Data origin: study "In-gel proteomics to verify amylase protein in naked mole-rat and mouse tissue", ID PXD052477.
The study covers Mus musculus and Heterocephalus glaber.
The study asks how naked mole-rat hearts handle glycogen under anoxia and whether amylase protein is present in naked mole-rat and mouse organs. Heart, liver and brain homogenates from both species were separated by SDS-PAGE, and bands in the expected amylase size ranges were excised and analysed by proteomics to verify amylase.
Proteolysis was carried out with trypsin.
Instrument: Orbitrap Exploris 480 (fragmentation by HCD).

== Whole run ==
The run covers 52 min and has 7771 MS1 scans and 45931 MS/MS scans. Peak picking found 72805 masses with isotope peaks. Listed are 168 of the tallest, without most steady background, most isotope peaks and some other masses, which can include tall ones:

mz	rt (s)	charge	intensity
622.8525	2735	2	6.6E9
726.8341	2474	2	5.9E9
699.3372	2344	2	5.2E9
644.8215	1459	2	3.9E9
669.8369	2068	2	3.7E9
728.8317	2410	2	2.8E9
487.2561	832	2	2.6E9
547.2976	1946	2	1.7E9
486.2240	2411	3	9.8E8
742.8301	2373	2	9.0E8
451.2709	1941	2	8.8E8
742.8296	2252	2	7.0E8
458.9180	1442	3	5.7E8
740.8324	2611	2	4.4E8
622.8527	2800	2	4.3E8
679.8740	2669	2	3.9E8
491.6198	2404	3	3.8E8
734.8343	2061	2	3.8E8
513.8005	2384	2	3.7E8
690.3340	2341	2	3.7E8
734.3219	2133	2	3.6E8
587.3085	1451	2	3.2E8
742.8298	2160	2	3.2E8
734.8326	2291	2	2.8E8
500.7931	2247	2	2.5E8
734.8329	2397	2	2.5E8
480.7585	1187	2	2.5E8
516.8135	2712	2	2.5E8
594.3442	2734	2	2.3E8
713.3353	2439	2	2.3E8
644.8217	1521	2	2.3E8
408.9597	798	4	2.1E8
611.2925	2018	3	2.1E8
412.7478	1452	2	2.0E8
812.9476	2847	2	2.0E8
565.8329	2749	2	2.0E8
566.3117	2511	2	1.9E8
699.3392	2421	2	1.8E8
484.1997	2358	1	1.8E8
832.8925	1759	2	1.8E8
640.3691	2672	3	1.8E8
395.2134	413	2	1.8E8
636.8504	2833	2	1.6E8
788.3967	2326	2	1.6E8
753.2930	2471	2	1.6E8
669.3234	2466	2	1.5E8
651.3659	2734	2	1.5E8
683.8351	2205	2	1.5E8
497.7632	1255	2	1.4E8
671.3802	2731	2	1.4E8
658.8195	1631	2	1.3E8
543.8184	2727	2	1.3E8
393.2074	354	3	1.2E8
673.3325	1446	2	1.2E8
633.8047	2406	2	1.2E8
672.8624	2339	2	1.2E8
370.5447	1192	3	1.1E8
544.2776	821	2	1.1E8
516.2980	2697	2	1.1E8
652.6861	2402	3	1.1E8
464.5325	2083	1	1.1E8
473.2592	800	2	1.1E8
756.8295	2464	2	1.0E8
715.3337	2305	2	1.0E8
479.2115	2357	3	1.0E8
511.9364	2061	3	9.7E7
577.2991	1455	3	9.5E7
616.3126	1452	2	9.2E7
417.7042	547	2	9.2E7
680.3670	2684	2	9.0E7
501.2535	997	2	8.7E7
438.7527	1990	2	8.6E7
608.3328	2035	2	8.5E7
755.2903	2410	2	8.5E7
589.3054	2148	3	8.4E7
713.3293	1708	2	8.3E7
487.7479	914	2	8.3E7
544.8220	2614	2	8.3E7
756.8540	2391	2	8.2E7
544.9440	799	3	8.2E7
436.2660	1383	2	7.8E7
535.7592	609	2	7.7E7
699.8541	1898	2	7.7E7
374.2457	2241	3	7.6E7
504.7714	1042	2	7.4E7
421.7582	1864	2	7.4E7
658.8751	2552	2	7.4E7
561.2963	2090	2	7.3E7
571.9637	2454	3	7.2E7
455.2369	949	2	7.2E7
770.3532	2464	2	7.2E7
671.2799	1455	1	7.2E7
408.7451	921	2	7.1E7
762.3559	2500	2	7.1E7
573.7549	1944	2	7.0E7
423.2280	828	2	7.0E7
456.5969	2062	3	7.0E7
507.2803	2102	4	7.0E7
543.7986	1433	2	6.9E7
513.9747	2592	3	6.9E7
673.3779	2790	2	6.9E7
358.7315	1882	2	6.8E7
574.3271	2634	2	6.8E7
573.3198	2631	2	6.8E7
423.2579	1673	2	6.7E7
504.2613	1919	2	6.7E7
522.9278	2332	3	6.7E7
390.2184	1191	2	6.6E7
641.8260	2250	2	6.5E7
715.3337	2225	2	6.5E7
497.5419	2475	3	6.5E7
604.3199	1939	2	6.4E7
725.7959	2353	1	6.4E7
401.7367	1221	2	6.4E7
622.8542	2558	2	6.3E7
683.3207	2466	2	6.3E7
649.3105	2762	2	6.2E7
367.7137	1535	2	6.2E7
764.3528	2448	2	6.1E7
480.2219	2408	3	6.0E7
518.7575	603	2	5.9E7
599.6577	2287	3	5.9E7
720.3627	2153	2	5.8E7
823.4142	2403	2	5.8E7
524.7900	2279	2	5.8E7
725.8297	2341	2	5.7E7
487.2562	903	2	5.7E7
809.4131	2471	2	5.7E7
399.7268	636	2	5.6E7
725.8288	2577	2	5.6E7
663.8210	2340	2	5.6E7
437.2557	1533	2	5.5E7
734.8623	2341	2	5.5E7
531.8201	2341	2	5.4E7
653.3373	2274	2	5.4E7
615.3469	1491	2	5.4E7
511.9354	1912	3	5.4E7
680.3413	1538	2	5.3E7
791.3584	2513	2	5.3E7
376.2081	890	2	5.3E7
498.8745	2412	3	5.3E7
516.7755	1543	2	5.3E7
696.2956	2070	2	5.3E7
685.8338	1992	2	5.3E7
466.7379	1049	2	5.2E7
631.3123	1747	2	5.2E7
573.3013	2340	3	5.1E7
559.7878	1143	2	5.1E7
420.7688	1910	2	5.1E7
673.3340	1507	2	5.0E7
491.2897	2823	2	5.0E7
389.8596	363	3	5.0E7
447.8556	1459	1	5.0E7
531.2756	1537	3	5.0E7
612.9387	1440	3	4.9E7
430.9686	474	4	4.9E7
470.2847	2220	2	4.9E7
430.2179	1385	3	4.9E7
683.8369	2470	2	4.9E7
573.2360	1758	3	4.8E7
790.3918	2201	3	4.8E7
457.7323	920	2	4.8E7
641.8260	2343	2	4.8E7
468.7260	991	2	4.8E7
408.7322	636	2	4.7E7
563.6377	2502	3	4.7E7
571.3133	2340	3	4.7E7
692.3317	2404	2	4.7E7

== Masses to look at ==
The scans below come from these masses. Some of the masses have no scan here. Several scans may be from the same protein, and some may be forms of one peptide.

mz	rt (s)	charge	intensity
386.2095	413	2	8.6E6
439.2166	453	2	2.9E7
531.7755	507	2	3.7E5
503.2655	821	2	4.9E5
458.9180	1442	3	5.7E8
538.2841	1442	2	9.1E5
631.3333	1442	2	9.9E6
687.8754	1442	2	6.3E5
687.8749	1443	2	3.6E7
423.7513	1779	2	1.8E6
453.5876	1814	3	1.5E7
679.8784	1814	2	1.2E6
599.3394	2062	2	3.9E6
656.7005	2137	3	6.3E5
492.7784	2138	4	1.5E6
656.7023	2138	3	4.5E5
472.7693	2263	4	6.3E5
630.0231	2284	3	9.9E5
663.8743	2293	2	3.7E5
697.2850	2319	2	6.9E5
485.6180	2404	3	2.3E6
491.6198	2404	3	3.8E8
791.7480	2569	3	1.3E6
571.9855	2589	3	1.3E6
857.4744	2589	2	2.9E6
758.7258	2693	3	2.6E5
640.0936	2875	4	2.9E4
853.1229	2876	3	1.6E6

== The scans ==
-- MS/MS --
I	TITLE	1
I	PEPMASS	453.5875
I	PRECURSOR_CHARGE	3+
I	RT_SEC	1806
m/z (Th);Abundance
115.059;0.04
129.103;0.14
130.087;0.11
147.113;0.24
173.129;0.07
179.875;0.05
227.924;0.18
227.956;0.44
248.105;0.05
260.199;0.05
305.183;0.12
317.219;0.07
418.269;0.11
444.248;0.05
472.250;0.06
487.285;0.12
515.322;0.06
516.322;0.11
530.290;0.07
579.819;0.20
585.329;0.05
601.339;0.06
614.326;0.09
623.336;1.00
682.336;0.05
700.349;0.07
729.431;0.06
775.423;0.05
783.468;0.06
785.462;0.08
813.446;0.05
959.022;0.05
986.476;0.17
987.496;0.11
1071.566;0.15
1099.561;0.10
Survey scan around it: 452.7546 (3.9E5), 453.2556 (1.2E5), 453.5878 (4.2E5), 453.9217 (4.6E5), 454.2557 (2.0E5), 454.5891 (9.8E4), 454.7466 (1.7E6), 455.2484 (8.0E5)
ID: ISVREPMQTGIK
How sure: 99%
What each peak is: 129.10 -> y1-H2O, 130.09 -> y1-NH3, 147.11 -> y1, 173.13 -> a2, 260.20 -> y2, 317.22 -> y3, 418.27 -> y4, 472.25 -> internal SVRE, 530.29 -> y9^2, 579.82 -> y10^2, 585.33 -> b5, 614.33 -> y11-H2O^2, 623.34 -> y11^2, 1071.57 -> a10, 1099.56 -> b10

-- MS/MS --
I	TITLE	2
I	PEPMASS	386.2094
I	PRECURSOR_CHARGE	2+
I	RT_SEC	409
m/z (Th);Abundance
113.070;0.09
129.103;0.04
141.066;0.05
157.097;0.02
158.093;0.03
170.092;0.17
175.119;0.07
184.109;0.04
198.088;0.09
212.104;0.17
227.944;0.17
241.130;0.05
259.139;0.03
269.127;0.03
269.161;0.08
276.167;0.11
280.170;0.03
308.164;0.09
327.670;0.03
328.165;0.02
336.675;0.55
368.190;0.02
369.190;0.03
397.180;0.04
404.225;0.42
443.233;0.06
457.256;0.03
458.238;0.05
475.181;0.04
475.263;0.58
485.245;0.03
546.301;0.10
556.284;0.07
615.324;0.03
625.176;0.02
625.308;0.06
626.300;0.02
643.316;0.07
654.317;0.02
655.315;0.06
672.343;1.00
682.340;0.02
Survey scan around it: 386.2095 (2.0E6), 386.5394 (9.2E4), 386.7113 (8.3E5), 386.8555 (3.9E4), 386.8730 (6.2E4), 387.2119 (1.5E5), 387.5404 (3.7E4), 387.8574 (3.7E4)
ID: VGS(-18.01)AAQTR
How sure: 90%
What each peak is: 113.07 -> internal S(-18.01)A-CO, 129.10 -> a2, 141.07 -> internal S(-18.01)A, 157.10 -> b2, 158.09 -> y1-NH3, 175.12 -> y1, 198.09 -> internal GS(-18.01)A, 212.10 -> internal S(-18.01)AA, 259.14 -> y2-NH3, 269.13 -> internal GS(-18.01)AA, 276.17 -> y2, 308.16 -> y6^2, 327.67 -> y7-H2O^2, 328.17 -> y7-NH3^2, 336.68 -> y7^2, 368.19 -> b5, 404.23 -> y3, 457.26 -> y4-H2O, 458.24 -> y4-NH3, 475.26 -> y4, 546.30 -> y5, 615.32 -> y6, 655.32 -> y7-NH3, 672.34 -> y7

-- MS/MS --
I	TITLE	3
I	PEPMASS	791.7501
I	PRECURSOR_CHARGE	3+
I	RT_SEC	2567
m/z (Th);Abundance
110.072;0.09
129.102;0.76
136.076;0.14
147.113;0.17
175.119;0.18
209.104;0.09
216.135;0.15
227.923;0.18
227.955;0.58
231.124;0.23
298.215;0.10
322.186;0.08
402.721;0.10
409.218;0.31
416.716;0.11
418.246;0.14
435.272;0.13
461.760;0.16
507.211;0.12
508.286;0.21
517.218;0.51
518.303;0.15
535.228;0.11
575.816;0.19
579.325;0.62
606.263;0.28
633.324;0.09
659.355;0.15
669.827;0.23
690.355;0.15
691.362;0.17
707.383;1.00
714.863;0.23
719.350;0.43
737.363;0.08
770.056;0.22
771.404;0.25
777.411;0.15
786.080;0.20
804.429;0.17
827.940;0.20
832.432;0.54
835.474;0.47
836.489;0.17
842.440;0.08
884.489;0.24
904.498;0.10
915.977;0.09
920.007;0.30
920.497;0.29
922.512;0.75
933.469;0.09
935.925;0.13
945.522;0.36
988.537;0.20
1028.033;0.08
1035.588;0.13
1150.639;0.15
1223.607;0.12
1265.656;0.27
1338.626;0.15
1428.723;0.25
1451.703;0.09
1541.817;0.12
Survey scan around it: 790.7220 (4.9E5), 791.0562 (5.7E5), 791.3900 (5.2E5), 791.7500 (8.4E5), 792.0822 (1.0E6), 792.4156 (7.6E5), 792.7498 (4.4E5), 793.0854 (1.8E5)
ID: DN(-17.03)GKHALIIYDDLSKQAVAYR
How sure: 70%
What each peak is: 110.07 -> H immonium, 136.08 -> Y immonium, 175.12 -> y1, 209.10 -> internal HA, 216.14 -> internal SK, 298.22 -> internal ALI, 322.19 -> internal HAL, 409.22 -> y3, 416.72 -> b8^2, 418.25 -> y7^2, 435.27 -> internal HALI, 461.76 -> y8^2, 507.21 -> internal IYDD, 508.29 -> y4, 517.22 -> b5-H2O, 518.30 -> y9^2, 535.23 -> b5, 575.82 -> y10^2, 579.33 -> y5, 606.26 -> b6, 633.32 -> y11^2, 669.83 -> b12^2, 690.36 -> y6-NH3, 707.38 -> y6, 714.86 -> y12^2, 719.35 -> b7, 771.40 -> y13^2, 786.08 -> parent-NH3^3, 827.94 -> y14^2, 832.43 -> b8, 835.47 -> y7, 884.49 -> y15^2, 904.50 -> y8-H2O, 920.01 -> y16^2, 922.51 -> y8, 933.47 -> b17^2, 945.52 -> b9, 988.54 -> y17^2, 1035.59 -> y9, 1150.64 -> y10, 1223.61 -> b11, 1265.66 -> y11, 1338.63 -> b12, 1428.72 -> y12, 1451.70 -> b13, 1541.82 -> y13

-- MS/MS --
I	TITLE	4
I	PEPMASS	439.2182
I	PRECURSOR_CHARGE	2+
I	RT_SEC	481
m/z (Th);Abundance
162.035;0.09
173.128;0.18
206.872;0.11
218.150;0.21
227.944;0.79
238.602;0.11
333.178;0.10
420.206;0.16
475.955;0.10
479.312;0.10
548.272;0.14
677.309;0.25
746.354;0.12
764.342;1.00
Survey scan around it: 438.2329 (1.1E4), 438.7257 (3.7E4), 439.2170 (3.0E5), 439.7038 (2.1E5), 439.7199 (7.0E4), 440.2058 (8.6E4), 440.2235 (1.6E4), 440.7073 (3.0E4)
ID: ISEQSDAK
How sure: 99%
What each peak is: 173.13 -> a2, 218.15 -> y2, 333.18 -> y3, 420.21 -> y4, 548.27 -> y5, 677.31 -> y6, 764.34 -> y7

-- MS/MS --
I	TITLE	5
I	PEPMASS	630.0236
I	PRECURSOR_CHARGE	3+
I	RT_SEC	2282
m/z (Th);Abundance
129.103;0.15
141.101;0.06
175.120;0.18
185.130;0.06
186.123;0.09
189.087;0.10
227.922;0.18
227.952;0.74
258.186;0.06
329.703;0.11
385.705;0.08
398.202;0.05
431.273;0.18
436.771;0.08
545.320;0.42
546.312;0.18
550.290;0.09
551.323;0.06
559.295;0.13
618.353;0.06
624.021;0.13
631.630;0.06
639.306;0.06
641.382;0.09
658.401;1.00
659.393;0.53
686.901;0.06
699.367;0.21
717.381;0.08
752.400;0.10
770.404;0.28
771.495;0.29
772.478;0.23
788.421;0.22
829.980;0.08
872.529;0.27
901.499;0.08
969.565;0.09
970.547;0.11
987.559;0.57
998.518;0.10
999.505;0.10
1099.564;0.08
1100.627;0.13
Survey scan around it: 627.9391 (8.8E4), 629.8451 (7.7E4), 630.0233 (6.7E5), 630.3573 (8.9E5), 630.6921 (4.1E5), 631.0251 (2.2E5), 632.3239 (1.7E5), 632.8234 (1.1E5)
ID: Q(+0.98)TGKTSIAIDTIINQKR
How sure: 35%
What each peak is: 175.12 -> y1, 185.13 -> internal IA, 186.12 -> internal GK, 189.09 -> internal TS, 329.70 -> y5^2, 385.71 -> b8-H2O^2, 398.20 -> b4-H2O, 431.27 -> y3, 436.77 -> y7^2, 545.32 -> y4, 550.29 -> b11-H2O^2, 559.30 -> b11^2, 624.02 -> parent-H2O^3, 641.38 -> y5-NH3, 658.40 -> y5, 699.37 -> b7-H2O, 717.38 -> b7, 770.40 -> b8-H2O, 771.50 -> y6, 788.42 -> b8, 872.53 -> y7, 901.50 -> b9, 969.57 -> y8-H2O, 970.55 -> y8-NH3, 987.56 -> y8, 998.52 -> b10-H2O, 999.51 -> b10-NH3, 1099.56 -> b11-H2O, 1100.63 -> y9

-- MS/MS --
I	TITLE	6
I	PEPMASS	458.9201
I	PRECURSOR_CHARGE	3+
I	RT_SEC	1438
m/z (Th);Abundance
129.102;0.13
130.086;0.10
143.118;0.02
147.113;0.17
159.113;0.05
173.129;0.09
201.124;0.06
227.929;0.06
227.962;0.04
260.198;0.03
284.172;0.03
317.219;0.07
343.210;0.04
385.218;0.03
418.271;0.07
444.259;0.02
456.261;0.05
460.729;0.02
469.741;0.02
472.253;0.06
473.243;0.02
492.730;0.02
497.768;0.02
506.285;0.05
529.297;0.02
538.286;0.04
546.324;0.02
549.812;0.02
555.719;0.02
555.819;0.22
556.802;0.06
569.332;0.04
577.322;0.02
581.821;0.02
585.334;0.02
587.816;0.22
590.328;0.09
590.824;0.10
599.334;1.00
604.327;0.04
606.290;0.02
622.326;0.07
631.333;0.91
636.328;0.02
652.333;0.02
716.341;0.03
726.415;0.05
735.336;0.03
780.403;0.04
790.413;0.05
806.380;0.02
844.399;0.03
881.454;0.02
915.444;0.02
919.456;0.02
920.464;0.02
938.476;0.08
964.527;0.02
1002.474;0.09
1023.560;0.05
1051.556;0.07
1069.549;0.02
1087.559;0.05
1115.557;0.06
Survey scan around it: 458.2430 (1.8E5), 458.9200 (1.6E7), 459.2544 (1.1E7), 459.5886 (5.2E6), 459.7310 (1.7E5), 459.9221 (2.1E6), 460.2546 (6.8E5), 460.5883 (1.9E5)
Against scan 1, the neutral mass is about 16.00 Da heavier. Recurring here: scan 1's b5, y1, y2, y3 and y4. Shifted by that mass, divided by the ion's charge: that scan's b10 to 1115.56, y9^2 to 538.29, y10^2 to 587.82, y11^2 to 631.33.
ID: ISVREPM(+15.99)QTGIK
How sure: 99%
What each peak is: 129.10 -> y1-H2O, 130.09 -> y1-NH3, 147.11 -> y1, 159.11 -> y3^2, 173.13 -> a2, 201.12 -> b2, 260.20 -> y2, 317.22 -> y3, 343.21 -> internal SVR, 418.27 -> y4, 472.25 -> internal SVRE, 506.29 -> y9-CH4SO^2, 529.30 -> y5-NH3, 538.29 -> y9^2, 546.32 -> y5, 555.82 -> y10-CH4SO^2, 585.33 -> b5, 587.82 -> y10^2, 599.33 -> y11-CH4SO^2, 622.33 -> y11-H2O^2, 631.33 -> y11^2, 726.42 -> y7-CH4SO, 790.41 -> y7, 919.46 -> y8, 1051.56 -> b10-CH4SO, 1087.56 -> a10, 1115.56 -> b10
Probable second peptide in the scan: KSNFEEALATHK [z=3] - 284.17 -> y2, 385.22 -> y3, 456.26 -> y4, 606.29 -> b5, 735.34 -> b6

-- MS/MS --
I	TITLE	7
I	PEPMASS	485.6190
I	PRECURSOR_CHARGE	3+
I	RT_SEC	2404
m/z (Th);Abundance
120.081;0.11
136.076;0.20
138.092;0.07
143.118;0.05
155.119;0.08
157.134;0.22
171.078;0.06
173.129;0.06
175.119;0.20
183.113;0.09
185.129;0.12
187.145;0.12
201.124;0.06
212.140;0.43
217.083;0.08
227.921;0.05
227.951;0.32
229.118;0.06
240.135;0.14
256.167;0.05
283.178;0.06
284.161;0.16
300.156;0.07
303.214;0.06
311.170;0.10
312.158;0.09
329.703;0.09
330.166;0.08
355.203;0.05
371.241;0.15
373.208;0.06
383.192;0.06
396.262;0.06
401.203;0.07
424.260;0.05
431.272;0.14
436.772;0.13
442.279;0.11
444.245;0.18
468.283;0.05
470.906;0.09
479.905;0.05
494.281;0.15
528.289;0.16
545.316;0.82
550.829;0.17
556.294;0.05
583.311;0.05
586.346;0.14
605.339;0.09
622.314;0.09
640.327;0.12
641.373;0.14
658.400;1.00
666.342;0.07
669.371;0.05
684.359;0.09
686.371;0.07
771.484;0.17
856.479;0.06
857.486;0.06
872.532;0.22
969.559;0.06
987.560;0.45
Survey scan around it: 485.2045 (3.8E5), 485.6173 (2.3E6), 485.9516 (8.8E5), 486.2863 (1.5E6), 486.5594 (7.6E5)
ID: T(-18.01)SIAIDTIINQKR
How sure: 55%
Other contenders: TS(-18.01)IAIDTIINQKR - 30%
What each peak is (top candidate): 157.13 -> internal IA-CO, 171.08 -> b2, 173.13 -> internal SI-CO, 175.12 -> y1, 183.11 -> internal SI-H2O, 185.13 -> internal IA, 201.12 -> internal SI, 217.08 -> internal DT, 229.12 -> internal ID, 256.17 -> a3, 284.16 -> b3, 300.16 -> internal AID, 303.21 -> y2, 312.16 -> internal IDT-H2O, 329.70 -> y5^2, 330.17 -> internal IDT, 355.20 -> b4, 401.20 -> internal AIDT, 431.27 -> y3, 436.77 -> y7^2, 468.28 -> b5, 494.28 -> y8^2, 528.29 -> y4-NH3, 545.32 -> y4, 550.83 -> y9^2, 583.31 -> b6, 586.35 -> y10^2, 641.37 -> y5-NH3, 658.40 -> y5, 666.34 -> b7-H2O, 684.36 -> b7, 771.48 -> y6, 872.53 -> y7, 969.56 -> y8-H2O, 987.56 -> y8

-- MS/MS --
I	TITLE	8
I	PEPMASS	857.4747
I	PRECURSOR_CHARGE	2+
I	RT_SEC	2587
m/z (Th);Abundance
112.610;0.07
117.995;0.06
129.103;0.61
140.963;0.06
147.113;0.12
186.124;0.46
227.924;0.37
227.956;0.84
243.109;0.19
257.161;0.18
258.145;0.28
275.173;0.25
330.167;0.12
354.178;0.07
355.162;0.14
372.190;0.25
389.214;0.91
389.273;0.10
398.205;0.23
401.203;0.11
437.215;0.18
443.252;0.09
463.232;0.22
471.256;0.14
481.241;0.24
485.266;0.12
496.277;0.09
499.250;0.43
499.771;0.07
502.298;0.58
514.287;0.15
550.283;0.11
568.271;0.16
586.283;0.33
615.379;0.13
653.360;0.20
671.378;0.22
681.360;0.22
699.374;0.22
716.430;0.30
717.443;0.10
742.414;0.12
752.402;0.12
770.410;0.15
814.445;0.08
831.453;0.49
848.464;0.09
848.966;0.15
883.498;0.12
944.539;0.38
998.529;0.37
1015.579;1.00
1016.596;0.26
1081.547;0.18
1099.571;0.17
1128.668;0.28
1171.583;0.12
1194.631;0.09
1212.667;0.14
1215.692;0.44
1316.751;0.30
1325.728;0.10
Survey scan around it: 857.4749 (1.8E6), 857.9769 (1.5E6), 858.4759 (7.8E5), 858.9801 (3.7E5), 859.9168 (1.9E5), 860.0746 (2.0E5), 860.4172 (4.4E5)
ID: (-17.03)-QTGKTSIAIDTIINQK
How sure: 99%
What each peak is: 129.10 -> y1-H2O, 147.11 -> y1, 186.12 -> internal GK, 243.11 -> internal NQ, 257.16 -> y2-H2O, 258.15 -> y2-NH3, 275.17 -> y2, 330.17 -> internal IDT, 372.19 -> y3-NH3, 389.21 -> y3, 398.21 -> b4, 401.20 -> internal AIDT, 443.25 -> internal IDTI, 471.26 -> a5, 481.24 -> b5-H2O, 485.27 -> y4-NH3, 499.25 -> b5, 499.77 -> b10^2, 502.30 -> y4, 550.28 -> b11^2, 568.27 -> b6-H2O, 586.28 -> b6, 615.38 -> y5, 671.38 -> a7, 681.36 -> b7-H2O, 699.37 -> b7, 716.43 -> y6, 742.41 -> y14-H2O^2, 752.40 -> b8-H2O, 770.41 -> b8, 814.45 -> y7-NH3, 831.45 -> y7, 848.46 -> parent-H2O^2, 848.97 -> parent-NH3^2, 883.50 -> b9, 944.54 -> y8, 998.53 -> b10, 1015.58 -> y9, 1081.55 -> b11-H2O, 1099.57 -> b11, 1128.67 -> y10, 1194.63 -> b12-H2O, 1212.67 -> b12, 1215.69 -> y11, 1316.75 -> y12, 1325.73 -> b13

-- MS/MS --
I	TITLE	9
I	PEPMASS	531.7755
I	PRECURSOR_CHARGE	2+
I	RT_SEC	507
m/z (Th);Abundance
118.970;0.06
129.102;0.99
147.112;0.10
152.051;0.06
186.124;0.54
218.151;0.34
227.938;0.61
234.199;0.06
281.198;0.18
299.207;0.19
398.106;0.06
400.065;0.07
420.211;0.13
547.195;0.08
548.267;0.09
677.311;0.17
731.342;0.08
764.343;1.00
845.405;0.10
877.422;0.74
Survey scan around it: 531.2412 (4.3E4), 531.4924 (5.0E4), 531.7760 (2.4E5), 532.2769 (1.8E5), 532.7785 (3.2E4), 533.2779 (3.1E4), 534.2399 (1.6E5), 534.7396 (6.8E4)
Relative to scan 4, this peptide measures about 185.11 Da heavier. Recurring here: that scan's y2, y4, y5, y6 and y7.
ID: GKISEQSDAK
How sure: 99%
What each peak is: 129.10 -> y1-H2O, 147.11 -> y1, 186.12 -> b2, 218.15 -> y2, 281.20 -> b3-H2O, 299.21 -> b3, 420.21 -> y4, 548.27 -> y5, 677.31 -> y6, 764.34 -> y7, 845.41 -> b8, 877.42 -> y8

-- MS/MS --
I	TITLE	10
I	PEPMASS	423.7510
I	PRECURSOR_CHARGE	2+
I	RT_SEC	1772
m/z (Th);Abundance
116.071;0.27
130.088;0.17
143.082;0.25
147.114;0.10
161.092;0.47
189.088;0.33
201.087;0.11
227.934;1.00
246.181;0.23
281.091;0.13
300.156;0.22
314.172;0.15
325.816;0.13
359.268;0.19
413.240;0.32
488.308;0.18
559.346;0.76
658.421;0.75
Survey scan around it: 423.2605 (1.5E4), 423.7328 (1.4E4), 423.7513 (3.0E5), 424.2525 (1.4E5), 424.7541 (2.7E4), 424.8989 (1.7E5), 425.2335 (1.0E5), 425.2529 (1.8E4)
ID: STVAQ(+0.98)LVK
How sure: 99%
What each peak is: 130.09 -> y1-NH3, 147.11 -> y1, 161.09 -> a2, 189.09 -> b2, 201.09 -> internal AQ(+0.98), 246.18 -> y2, 300.16 -> internal VAQ(+0.98), 314.17 -> internal AQ(+0.98)L, 359.27 -> y3, 413.24 -> internal VAQ(+0.98)L, 488.31 -> y4, 559.35 -> y5, 658.42 -> y6

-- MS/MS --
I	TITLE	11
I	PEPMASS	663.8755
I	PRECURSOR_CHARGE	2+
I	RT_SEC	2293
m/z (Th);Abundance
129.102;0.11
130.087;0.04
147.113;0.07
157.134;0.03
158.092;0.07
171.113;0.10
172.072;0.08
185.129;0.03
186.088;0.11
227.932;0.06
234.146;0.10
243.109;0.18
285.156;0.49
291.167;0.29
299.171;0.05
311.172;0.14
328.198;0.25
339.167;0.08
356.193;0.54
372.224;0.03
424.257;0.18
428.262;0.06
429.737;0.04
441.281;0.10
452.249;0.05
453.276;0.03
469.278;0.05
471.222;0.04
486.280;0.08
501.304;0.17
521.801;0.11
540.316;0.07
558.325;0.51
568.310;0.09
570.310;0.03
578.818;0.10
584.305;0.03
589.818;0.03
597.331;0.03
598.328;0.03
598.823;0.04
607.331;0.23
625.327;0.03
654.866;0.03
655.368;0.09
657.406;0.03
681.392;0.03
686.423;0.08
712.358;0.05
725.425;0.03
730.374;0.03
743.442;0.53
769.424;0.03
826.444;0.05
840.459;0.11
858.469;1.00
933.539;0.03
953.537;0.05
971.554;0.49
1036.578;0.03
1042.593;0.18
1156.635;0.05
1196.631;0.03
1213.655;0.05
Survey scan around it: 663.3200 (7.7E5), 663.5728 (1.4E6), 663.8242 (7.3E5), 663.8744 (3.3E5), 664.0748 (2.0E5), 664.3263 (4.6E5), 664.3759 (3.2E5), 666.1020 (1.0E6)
ID: LGNAIDGKGPIGSK
How sure: 99%
What each peak is: 129.10 -> y1-H2O, 130.09 -> y1-NH3, 147.11 -> y1, 157.13 -> internal AI-CO, 158.09 -> internal NA-CO, 171.11 -> b2, 172.07 -> internal GN, 185.13 -> internal AI, 186.09 -> internal NA, 234.15 -> y2, 243.11 -> internal GNA, 285.16 -> b3, 291.17 -> y3, 299.17 -> internal NAI, 328.20 -> a4, 339.17 -> b4-NH3, 356.19 -> b4, 372.22 -> y8^2, 429.74 -> y9^2, 441.28 -> a5, 452.25 -> b5-NH3, 469.28 -> b5, 486.28 -> y10^2, 501.30 -> y5, 521.80 -> y11^2, 540.32 -> y6-H2O, 558.33 -> y6, 570.31 -> y12-NH3^2, 578.82 -> y12^2, 584.31 -> b6, 598.33 -> y13-H2O^2, 598.82 -> y13-NH3^2, 607.33 -> y13^2, 654.87 -> parent-H2O^2, 686.42 -> y7, 725.43 -> y8-H2O, 743.44 -> y8, 769.42 -> b8, 826.44 -> b9, 840.46 -> y9-H2O, 858.47 -> y9, 953.54 -> y10-H2O, 971.55 -> y10, 1036.58 -> b11, 1042.59 -> y11, 1156.64 -> y12, 1196.63 -> y13-NH3, 1213.66 -> y13

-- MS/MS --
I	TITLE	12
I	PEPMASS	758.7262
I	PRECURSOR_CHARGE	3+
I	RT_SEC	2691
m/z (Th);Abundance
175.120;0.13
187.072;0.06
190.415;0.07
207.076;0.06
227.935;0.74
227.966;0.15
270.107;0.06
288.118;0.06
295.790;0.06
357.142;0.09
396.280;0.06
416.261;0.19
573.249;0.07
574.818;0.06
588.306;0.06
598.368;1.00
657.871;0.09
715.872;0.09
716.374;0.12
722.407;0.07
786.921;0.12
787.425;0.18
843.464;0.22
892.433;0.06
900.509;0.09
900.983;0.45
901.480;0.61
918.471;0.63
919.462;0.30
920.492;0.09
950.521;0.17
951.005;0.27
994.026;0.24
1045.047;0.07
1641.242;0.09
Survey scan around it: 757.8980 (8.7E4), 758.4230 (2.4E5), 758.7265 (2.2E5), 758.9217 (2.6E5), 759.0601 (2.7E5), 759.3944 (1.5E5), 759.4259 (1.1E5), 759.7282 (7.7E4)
ID: ADTSVDLEETGRVLSIGDGIAR
How sure: 99%
What each peak is: 175.12 -> y1, 187.07 -> b2, 270.11 -> b3-H2O, 288.12 -> b3, 357.14 -> b4-H2O, 416.26 -> y4, 588.31 -> y6, 657.87 -> y13^2, 722.41 -> y14^2, 786.92 -> y15^2, 787.43 -> y15^2+i, 843.46 -> y16^2, 900.98 -> y17^2, 901.48 -> y17^2+i, 950.52 -> y18^2, 994.03 -> y19^2

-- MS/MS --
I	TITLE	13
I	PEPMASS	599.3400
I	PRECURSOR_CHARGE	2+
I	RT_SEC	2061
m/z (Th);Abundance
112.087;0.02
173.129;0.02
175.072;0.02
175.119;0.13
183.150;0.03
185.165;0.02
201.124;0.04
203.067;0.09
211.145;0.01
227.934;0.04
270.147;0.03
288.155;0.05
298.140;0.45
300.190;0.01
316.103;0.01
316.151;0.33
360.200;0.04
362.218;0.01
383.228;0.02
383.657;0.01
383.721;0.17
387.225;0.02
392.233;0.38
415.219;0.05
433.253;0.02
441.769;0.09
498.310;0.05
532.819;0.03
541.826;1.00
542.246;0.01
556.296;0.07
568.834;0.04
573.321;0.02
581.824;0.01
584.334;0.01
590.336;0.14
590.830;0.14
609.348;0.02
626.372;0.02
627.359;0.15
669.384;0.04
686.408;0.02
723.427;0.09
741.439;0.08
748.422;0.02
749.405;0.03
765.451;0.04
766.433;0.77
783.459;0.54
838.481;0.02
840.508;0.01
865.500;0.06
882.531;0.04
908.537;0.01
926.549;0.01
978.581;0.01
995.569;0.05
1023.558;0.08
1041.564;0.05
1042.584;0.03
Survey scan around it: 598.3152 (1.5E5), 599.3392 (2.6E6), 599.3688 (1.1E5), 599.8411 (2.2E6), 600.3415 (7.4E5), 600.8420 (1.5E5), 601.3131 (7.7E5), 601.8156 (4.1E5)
ID: DSLVPIGRGQR
How sure: 99%
What each peak is: 112.09 -> R-NH3 immonium, 173.13 -> internal SL-CO, 175.07 -> a2, 175.12 -> y1, 183.15 -> internal PI-CO, 201.12 -> internal SL, 203.07 -> b2, 211.15 -> internal PI, 288.16 -> a3, 298.14 -> b3-H2O, 300.19 -> internal SLV, 316.15 -> b3, 360.20 -> y3, 383.72 -> y7-NH3^2, 387.23 -> a4, 392.23 -> y7^2, 415.22 -> b4, 433.25 -> y8-NH3^2, 441.77 -> y8^2, 498.31 -> y9^2, 532.82 -> y10-H2O^2, 541.83 -> y10^2, 556.30 -> y5-NH3, 573.32 -> y5, 590.34 -> parent-H2O^2, 590.83 -> parent-NH3^2, 609.35 -> internal PIGRGQ, 669.38 -> y6-NH3, 686.41 -> y6, 766.43 -> y7-NH3, 783.46 -> y7, 838.48 -> b8, 865.50 -> y8-NH3, 882.53 -> y8, 978.58 -> y9-NH3, 995.57 -> a10, 1023.56 -> b10

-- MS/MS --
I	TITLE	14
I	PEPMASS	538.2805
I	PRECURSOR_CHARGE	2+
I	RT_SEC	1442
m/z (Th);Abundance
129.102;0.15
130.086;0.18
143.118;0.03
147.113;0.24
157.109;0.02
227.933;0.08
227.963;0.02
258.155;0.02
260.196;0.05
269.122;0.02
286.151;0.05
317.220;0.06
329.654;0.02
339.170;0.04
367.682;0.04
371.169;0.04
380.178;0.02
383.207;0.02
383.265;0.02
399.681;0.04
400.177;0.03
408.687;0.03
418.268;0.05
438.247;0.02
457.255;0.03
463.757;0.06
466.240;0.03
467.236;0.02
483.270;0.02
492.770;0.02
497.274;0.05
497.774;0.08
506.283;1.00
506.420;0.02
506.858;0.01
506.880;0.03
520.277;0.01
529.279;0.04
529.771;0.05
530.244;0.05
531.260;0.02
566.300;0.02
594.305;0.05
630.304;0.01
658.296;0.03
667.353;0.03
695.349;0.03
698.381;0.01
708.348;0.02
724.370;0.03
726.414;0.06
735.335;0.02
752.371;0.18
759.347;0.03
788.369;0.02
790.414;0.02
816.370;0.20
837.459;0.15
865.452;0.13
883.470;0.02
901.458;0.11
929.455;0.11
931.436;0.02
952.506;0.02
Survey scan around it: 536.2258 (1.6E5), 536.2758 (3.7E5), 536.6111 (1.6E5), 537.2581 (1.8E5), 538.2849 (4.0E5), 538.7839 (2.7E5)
Relative to scan 6, this peptide measures about 299.19 Da lighter. The two peak together, so the shorter may have broken off the longer in the ion source. The peaks in common include that scan's y1, y2, y3, y4 and y7. Shifted by that mass: scan 6's b5 to 286.15 (b2 here), b10 to 816.37 (b7 here).
ID: REPM(+15.99)QTGIK
How sure: 99%
What each peak is: 129.10 -> y1-H2O, 130.09 -> y1-NH3, 147.11 -> y1, 258.16 -> a2, 260.20 -> y2, 269.12 -> b2-NH3, 286.15 -> b2, 317.22 -> y3, 329.65 -> b5^2, 371.17 -> b6-H2O^2, 380.18 -> b6^2, 383.21 -> b3, 399.68 -> b7-H2O^2, 400.18 -> b7-NH3^2, 408.69 -> b7^2, 418.27 -> y4, 466.24 -> b4-CH4SO, 506.28 -> parent-CH4SO^2, 529.28 -> parent-H2O^2, 529.77 -> parent-NH3^2, 530.24 -> b4, 594.31 -> b5-CH4SO, 630.30 -> a5, 658.30 -> b5, 695.35 -> b6-CH4SO, 726.41 -> y7-CH4SO, 752.37 -> b7-CH4SO, 759.35 -> b6, 790.41 -> y7, 816.37 -> b7, 865.45 -> b8-CH4SO, 901.46 -> a8, 929.46 -> b8

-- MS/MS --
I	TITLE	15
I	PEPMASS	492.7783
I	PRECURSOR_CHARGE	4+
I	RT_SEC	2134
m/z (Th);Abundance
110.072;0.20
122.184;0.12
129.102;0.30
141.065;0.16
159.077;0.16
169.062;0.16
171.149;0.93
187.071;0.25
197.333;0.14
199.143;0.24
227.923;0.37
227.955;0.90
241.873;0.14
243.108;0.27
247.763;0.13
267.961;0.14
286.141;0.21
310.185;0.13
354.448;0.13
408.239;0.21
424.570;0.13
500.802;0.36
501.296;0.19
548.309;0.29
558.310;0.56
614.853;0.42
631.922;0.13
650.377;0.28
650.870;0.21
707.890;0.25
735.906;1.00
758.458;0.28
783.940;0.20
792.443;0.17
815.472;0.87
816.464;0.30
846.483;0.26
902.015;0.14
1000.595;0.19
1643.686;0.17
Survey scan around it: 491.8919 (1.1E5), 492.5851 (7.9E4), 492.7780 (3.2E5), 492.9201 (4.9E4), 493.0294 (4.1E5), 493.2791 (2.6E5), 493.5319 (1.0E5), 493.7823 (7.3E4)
ID: VVDALGNAIDGKGPIGSKTR
How sure: 99%
What each peak is: 159.08 -> internal DA-CO, 171.15 -> a2, 187.07 -> internal DA, 199.14 -> b2, 243.11 -> internal GNA, 286.14 -> internal VDA, 408.24 -> y8^2, 500.80 -> y10^2, 548.31 -> y5, 558.31 -> y11^2, 614.85 -> y12^2, 650.38 -> y13^2, 735.91 -> y15^2, 758.46 -> y7, 783.94 -> y16-NH3^2, 792.44 -> y16^2, 815.47 -> y8, 1000.60 -> y10

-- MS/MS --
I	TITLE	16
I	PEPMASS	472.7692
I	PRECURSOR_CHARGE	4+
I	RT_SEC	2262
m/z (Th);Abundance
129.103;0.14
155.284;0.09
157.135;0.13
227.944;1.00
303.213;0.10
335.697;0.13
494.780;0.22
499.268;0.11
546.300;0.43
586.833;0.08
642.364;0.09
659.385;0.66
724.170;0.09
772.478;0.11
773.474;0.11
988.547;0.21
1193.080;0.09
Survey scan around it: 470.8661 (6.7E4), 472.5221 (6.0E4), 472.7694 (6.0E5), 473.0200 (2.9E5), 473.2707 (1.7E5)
ID: QTGKTSIAIDTIINQ(+0.98)KR
How sure: 55%
Other contenders: QTGKTSIAIDTIIN(+0.98)QKR - 30%
What each peak is (top candidate): 303.21 -> y2, 494.78 -> y8^2, 499.27 -> b10-H2O^2, 546.30 -> y4, 586.83 -> y10^2, 642.36 -> y5-NH3, 659.39 -> y5, 772.48 -> y6, 988.55 -> y8

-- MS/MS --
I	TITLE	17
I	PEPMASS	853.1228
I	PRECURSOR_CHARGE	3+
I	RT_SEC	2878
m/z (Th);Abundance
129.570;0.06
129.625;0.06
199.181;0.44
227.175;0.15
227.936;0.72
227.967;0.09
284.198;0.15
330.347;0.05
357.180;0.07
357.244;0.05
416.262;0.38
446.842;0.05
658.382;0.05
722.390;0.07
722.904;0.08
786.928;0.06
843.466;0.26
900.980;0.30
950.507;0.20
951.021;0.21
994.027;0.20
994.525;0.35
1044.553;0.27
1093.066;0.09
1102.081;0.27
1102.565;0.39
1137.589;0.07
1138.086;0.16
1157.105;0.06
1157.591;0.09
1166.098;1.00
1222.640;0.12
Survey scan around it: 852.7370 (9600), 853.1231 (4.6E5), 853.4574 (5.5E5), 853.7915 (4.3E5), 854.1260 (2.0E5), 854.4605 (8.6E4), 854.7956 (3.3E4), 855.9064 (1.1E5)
Against scan 12, the neutral mass is about 283.19 Da heavier. Shared peaks include scan 12's y4, y15^2, y16^2, y17^2, y18^2 and y19^2.
ID: ILGADTSVDLEETGRVLSIGDGIAR
How sure: 99%
What each peak is: 199.18 -> a2, 227.18 -> b2, 284.20 -> b3, 357.18 -> internal LGAD, 416.26 -> y4, 786.93 -> y15^2, 843.47 -> y16^2, 900.98 -> y17^2, 950.51 -> y18^2, 994.03 -> y19^2, 994.53 -> y19^2+i, 1044.55 -> y20^2, 1093.07 -> y21-H2O^2, 1102.08 -> y21^2, 1137.59 -> y22^2, 1138.09 -> y22^2+i, 1157.11 -> y23-H2O^2, 1157.59 -> y23-NH3^2, 1166.10 -> y23^2, 1222.64 -> y24^2

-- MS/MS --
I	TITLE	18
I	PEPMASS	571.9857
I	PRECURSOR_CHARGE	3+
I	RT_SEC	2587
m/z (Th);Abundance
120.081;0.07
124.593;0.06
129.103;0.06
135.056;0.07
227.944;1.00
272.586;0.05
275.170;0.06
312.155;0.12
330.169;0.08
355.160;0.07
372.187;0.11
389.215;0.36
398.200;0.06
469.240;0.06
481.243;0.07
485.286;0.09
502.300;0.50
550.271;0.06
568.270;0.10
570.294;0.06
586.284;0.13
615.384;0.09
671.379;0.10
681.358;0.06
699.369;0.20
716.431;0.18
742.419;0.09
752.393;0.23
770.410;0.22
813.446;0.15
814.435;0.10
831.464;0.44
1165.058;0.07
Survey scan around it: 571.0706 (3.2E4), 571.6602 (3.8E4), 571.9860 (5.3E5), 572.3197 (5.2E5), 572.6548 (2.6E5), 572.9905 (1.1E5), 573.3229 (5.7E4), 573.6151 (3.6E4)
The same neutral mass as scan 8, in a different charge state and at about the same time. Recurring here: scan 8's b7, b8, y2, y3, y4, y5, y6 and y7.
ID: (-17.03)-QTGKTSIAIDTIINQK
How sure: 99%
What each peak is: 129.10 -> y1-H2O, 275.17 -> y2, 312.16 -> internal IDT-H2O, 330.17 -> internal IDT, 372.19 -> y3-NH3, 389.22 -> y3, 398.20 -> b4, 481.24 -> b5-H2O, 502.30 -> y4, 568.27 -> b6-H2O, 586.28 -> b6, 615.38 -> y5, 671.38 -> a7, 681.36 -> b7-H2O, 699.37 -> b7, 716.43 -> y6, 752.39 -> b8-H2O, 770.41 -> b8, 813.45 -> y7-H2O, 814.44 -> y7-NH3, 831.46 -> y7

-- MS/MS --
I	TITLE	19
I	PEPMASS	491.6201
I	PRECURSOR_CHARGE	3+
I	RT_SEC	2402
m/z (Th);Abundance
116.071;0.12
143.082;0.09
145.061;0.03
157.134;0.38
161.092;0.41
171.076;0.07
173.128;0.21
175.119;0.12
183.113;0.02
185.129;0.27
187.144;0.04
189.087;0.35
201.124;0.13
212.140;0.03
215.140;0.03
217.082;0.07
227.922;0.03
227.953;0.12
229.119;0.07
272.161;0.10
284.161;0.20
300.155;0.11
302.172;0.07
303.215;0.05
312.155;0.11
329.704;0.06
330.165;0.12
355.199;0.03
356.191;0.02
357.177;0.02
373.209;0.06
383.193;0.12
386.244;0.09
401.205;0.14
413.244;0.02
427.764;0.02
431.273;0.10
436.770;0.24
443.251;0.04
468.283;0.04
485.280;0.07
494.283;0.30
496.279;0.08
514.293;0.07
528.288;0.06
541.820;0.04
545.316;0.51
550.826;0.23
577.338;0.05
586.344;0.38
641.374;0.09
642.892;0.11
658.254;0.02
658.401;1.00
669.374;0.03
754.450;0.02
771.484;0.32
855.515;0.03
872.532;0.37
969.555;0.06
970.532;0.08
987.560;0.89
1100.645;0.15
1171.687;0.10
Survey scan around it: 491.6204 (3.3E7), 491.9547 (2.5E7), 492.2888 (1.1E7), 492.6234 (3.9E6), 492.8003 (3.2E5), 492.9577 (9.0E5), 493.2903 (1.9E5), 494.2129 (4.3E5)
ID: TSIAIDTIINQKR
How sure: 99%
What each peak is: 157.13 -> internal IA-CO, 161.09 -> a2, 171.08 -> b2-H2O, 173.13 -> internal SI-CO, 175.12 -> y1, 183.11 -> internal SI-H2O, 185.13 -> internal IA, 187.14 -> internal TI-CO, 189.09 -> b2, 201.12 -> internal SI, 215.14 -> internal TI, 217.08 -> internal DT, 229.12 -> internal ID, 272.16 -> internal SIA, 284.16 -> b3-H2O, 300.16 -> internal AID, 302.17 -> b3, 303.22 -> y2, 312.16 -> internal IDT-H2O, 329.70 -> y5^2, 330.17 -> internal IDT, 355.20 -> b4-H2O, 356.19 -> internal INQ, 373.21 -> b4, 386.24 -> y6^2, 401.21 -> internal AIDT, 427.76 -> y7-H2O^2, 431.27 -> y3, 436.77 -> y7^2, 443.25 -> internal IDTI, 468.28 -> b5-H2O, 485.28 -> y8-H2O^2, 494.28 -> y8^2, 528.29 -> y4-NH3, 541.82 -> y9-H2O^2, 545.32 -> y4, 550.83 -> y9^2, 577.34 -> y10-H2O^2, 586.34 -> y10^2, 641.37 -> y5-NH3, 642.89 -> y11^2, 658.40 -> y5, 771.48 -> y6, 872.53 -> y7, 969.56 -> y8-H2O, 970.53 -> y8-NH3, 987.56 -> y8, 1100.65 -> y9, 1171.69 -> y10

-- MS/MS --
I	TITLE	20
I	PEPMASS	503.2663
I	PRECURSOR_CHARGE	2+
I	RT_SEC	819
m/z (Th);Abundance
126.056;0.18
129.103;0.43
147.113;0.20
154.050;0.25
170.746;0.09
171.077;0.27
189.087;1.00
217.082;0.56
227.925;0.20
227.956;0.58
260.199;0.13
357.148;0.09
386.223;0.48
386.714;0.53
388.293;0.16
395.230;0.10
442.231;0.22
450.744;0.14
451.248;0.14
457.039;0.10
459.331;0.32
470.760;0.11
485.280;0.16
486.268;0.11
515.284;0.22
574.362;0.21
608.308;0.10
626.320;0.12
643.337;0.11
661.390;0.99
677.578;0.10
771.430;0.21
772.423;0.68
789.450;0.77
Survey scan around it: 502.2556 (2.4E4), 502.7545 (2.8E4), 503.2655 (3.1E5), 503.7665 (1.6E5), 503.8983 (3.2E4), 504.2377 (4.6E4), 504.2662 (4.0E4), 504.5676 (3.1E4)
ID: SEQSDAKLK
How sure: 99%
What each peak is: 129.10 -> y1-H2O, 147.11 -> y1, 189.09 -> a2, 217.08 -> b2, 260.20 -> y2, 386.22 -> y7-H2O^2, 386.71 -> y7-NH3^2, 388.29 -> y3, 395.23 -> y7^2, 450.74 -> y8-H2O^2, 451.25 -> y8-H2O^2+i, 459.33 -> y4, 574.36 -> y5, 661.39 -> y6, 772.42 -> y7-NH3, 789.45 -> y7

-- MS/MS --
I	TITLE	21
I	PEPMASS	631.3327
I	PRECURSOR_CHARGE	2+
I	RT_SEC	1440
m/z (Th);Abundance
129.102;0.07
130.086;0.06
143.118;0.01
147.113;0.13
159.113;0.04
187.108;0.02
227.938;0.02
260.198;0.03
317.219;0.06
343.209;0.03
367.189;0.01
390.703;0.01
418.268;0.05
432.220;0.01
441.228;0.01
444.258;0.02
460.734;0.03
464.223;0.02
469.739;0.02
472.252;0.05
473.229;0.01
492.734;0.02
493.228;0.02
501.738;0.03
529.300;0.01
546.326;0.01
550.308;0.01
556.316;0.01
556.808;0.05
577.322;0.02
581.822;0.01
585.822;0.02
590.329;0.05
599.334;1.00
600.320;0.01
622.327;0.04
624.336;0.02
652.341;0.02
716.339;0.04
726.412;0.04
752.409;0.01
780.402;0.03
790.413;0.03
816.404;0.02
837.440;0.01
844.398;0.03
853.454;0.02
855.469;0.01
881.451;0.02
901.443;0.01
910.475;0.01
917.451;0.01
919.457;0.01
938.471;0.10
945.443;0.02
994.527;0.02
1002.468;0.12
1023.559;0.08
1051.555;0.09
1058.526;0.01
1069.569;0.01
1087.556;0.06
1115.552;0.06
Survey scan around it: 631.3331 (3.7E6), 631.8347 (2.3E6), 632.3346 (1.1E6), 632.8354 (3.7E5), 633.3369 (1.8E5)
Relative to scan 6, the neutral mass is about 113.09 Da lighter. The two peak together, so the shorter may have broken off the longer in the ion source. The peaks in common include scan 6's y1, y2, y3, y4, y5, y7 and y8. Moved by the same mass: that scan's b5 to 472.25 (b4 here), b10 to 1002.47 (b9 here).
ID: SVREPM(+15.99)QTGIK
How sure: 95%
What each peak is: 129.10 -> y1-H2O, 130.09 -> y1-NH3, 147.11 -> y1, 159.11 -> a2, 187.11 -> b2, 260.20 -> y2, 317.22 -> y3, 343.21 -> b3, 418.27 -> y4, 444.26 -> a4, 464.22 -> b8-H2O^2, 472.25 -> b4, 473.23 -> b8^2, 492.73 -> b9-H2O^2, 493.23 -> b9-NH3^2, 501.74 -> b9^2, 529.30 -> y5-NH3, 546.33 -> y5, 599.33 -> parent-CH4SO^2, 622.33 -> parent-H2O^2, 652.34 -> b6-CH4SO, 716.34 -> b6, 726.41 -> y7-CH4SO, 780.40 -> b7-CH4SO, 790.41 -> y7, 816.40 -> a7, 844.40 -> b7, 881.45 -> b8-CH4SO, 901.44 -> y8-H2O, 917.45 -> a8, 919.46 -> y8, 938.47 -> b9-CH4SO, 945.44 -> b8, 1002.47 -> b9, 1051.56 -> b10-CH4SO, 1058.53 -> y9-NH3, 1087.56 -> a10, 1115.55 -> b10

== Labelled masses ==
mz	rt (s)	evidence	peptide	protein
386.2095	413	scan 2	VGS(-18.01)AAQTR	Atp5f1a
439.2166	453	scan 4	ISEQSDAK	Atp5f1a
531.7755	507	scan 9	GKISEQSDAK	Atp5f1a
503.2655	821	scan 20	SEQSDAKLK	Atp5f1a
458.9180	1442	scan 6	ISVREPM(+15.99)QTGIK	Atp5f1a
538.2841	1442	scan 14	REPM(+15.99)QTGIK	Atp5f1a
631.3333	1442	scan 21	SVREPM(+15.99)QTGIK	Atp5f1a
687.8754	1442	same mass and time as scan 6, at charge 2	ISVREPM(+15.99)QTGIK	Atp5f1a
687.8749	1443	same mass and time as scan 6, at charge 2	ISVREPM(+15.99)QTGIK	Atp5f1a
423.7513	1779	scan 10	STVAQ(+0.98)LVK	Atp5f1a
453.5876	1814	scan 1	ISVREPMQTGIK	Atp5f1a
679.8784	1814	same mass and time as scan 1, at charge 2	ISVREPMQTGIK	Atp5f1a
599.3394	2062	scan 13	DSLVPIGRGQR	Atp5f1a
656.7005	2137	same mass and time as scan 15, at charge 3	VVDALGNAIDGKGPIGSKTR	Atp5f1a
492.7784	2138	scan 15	VVDALGNAIDGKGPIGSKTR	Atp5f1a
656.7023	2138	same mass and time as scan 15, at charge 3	VVDALGNAIDGKGPIGSKTR	Atp5f1a
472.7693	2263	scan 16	QTGKTSIAIDTIINQ(+0.98)KR (site uncertain)	Atp5f1a
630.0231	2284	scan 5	Q(+0.98)TGKTSIAIDTIINQKR (only a guess)	Atp5f1a, if the peptide is right
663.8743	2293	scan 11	LGNAIDGKGPIGSK	Atp5f1a
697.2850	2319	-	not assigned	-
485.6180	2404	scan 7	T(-18.01)SIAIDTIINQKR (site uncertain)	Atp5f1a
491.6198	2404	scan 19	TSIAIDTIINQKR	Atp5f1a
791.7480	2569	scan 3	DN(-17.03)GKHALIIYDDLSKQAVAYR (uncertain)	Atp5f1a, if the peptide is right
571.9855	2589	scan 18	(-17.03)-QTGKTSIAIDTIINQK	Atp5f1a
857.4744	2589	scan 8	(-17.03)-QTGKTSIAIDTIINQK	Atp5f1a
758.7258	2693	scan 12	ADTSVDLEETGRVLSIGDGIAR	Atp5f1a
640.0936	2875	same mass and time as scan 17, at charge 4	ILGADTSVDLEETGRVLSIGDGIAR	Atp5f1a
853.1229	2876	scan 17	ILGADTSVDLEETGRVLSIGDGIAR	Atp5f1a

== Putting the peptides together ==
- Scans 1, 2, 4, 6, 7, 8, 9, 10, 11, 12, 13, 14, 15, 16, 17, 18, 19, 20 and 21: 16 peptides of ATP synthase F(1) complex subunit alpha, mitochondrial (Atp5f1a, Q03265, Mus musculus). These scans cover residues 59-83, 150-169, 183-194, 197-207, 215-231, 254-261, 417-424 and 530-541 of its 553 residues. Scans 3 and 5 may belong here too.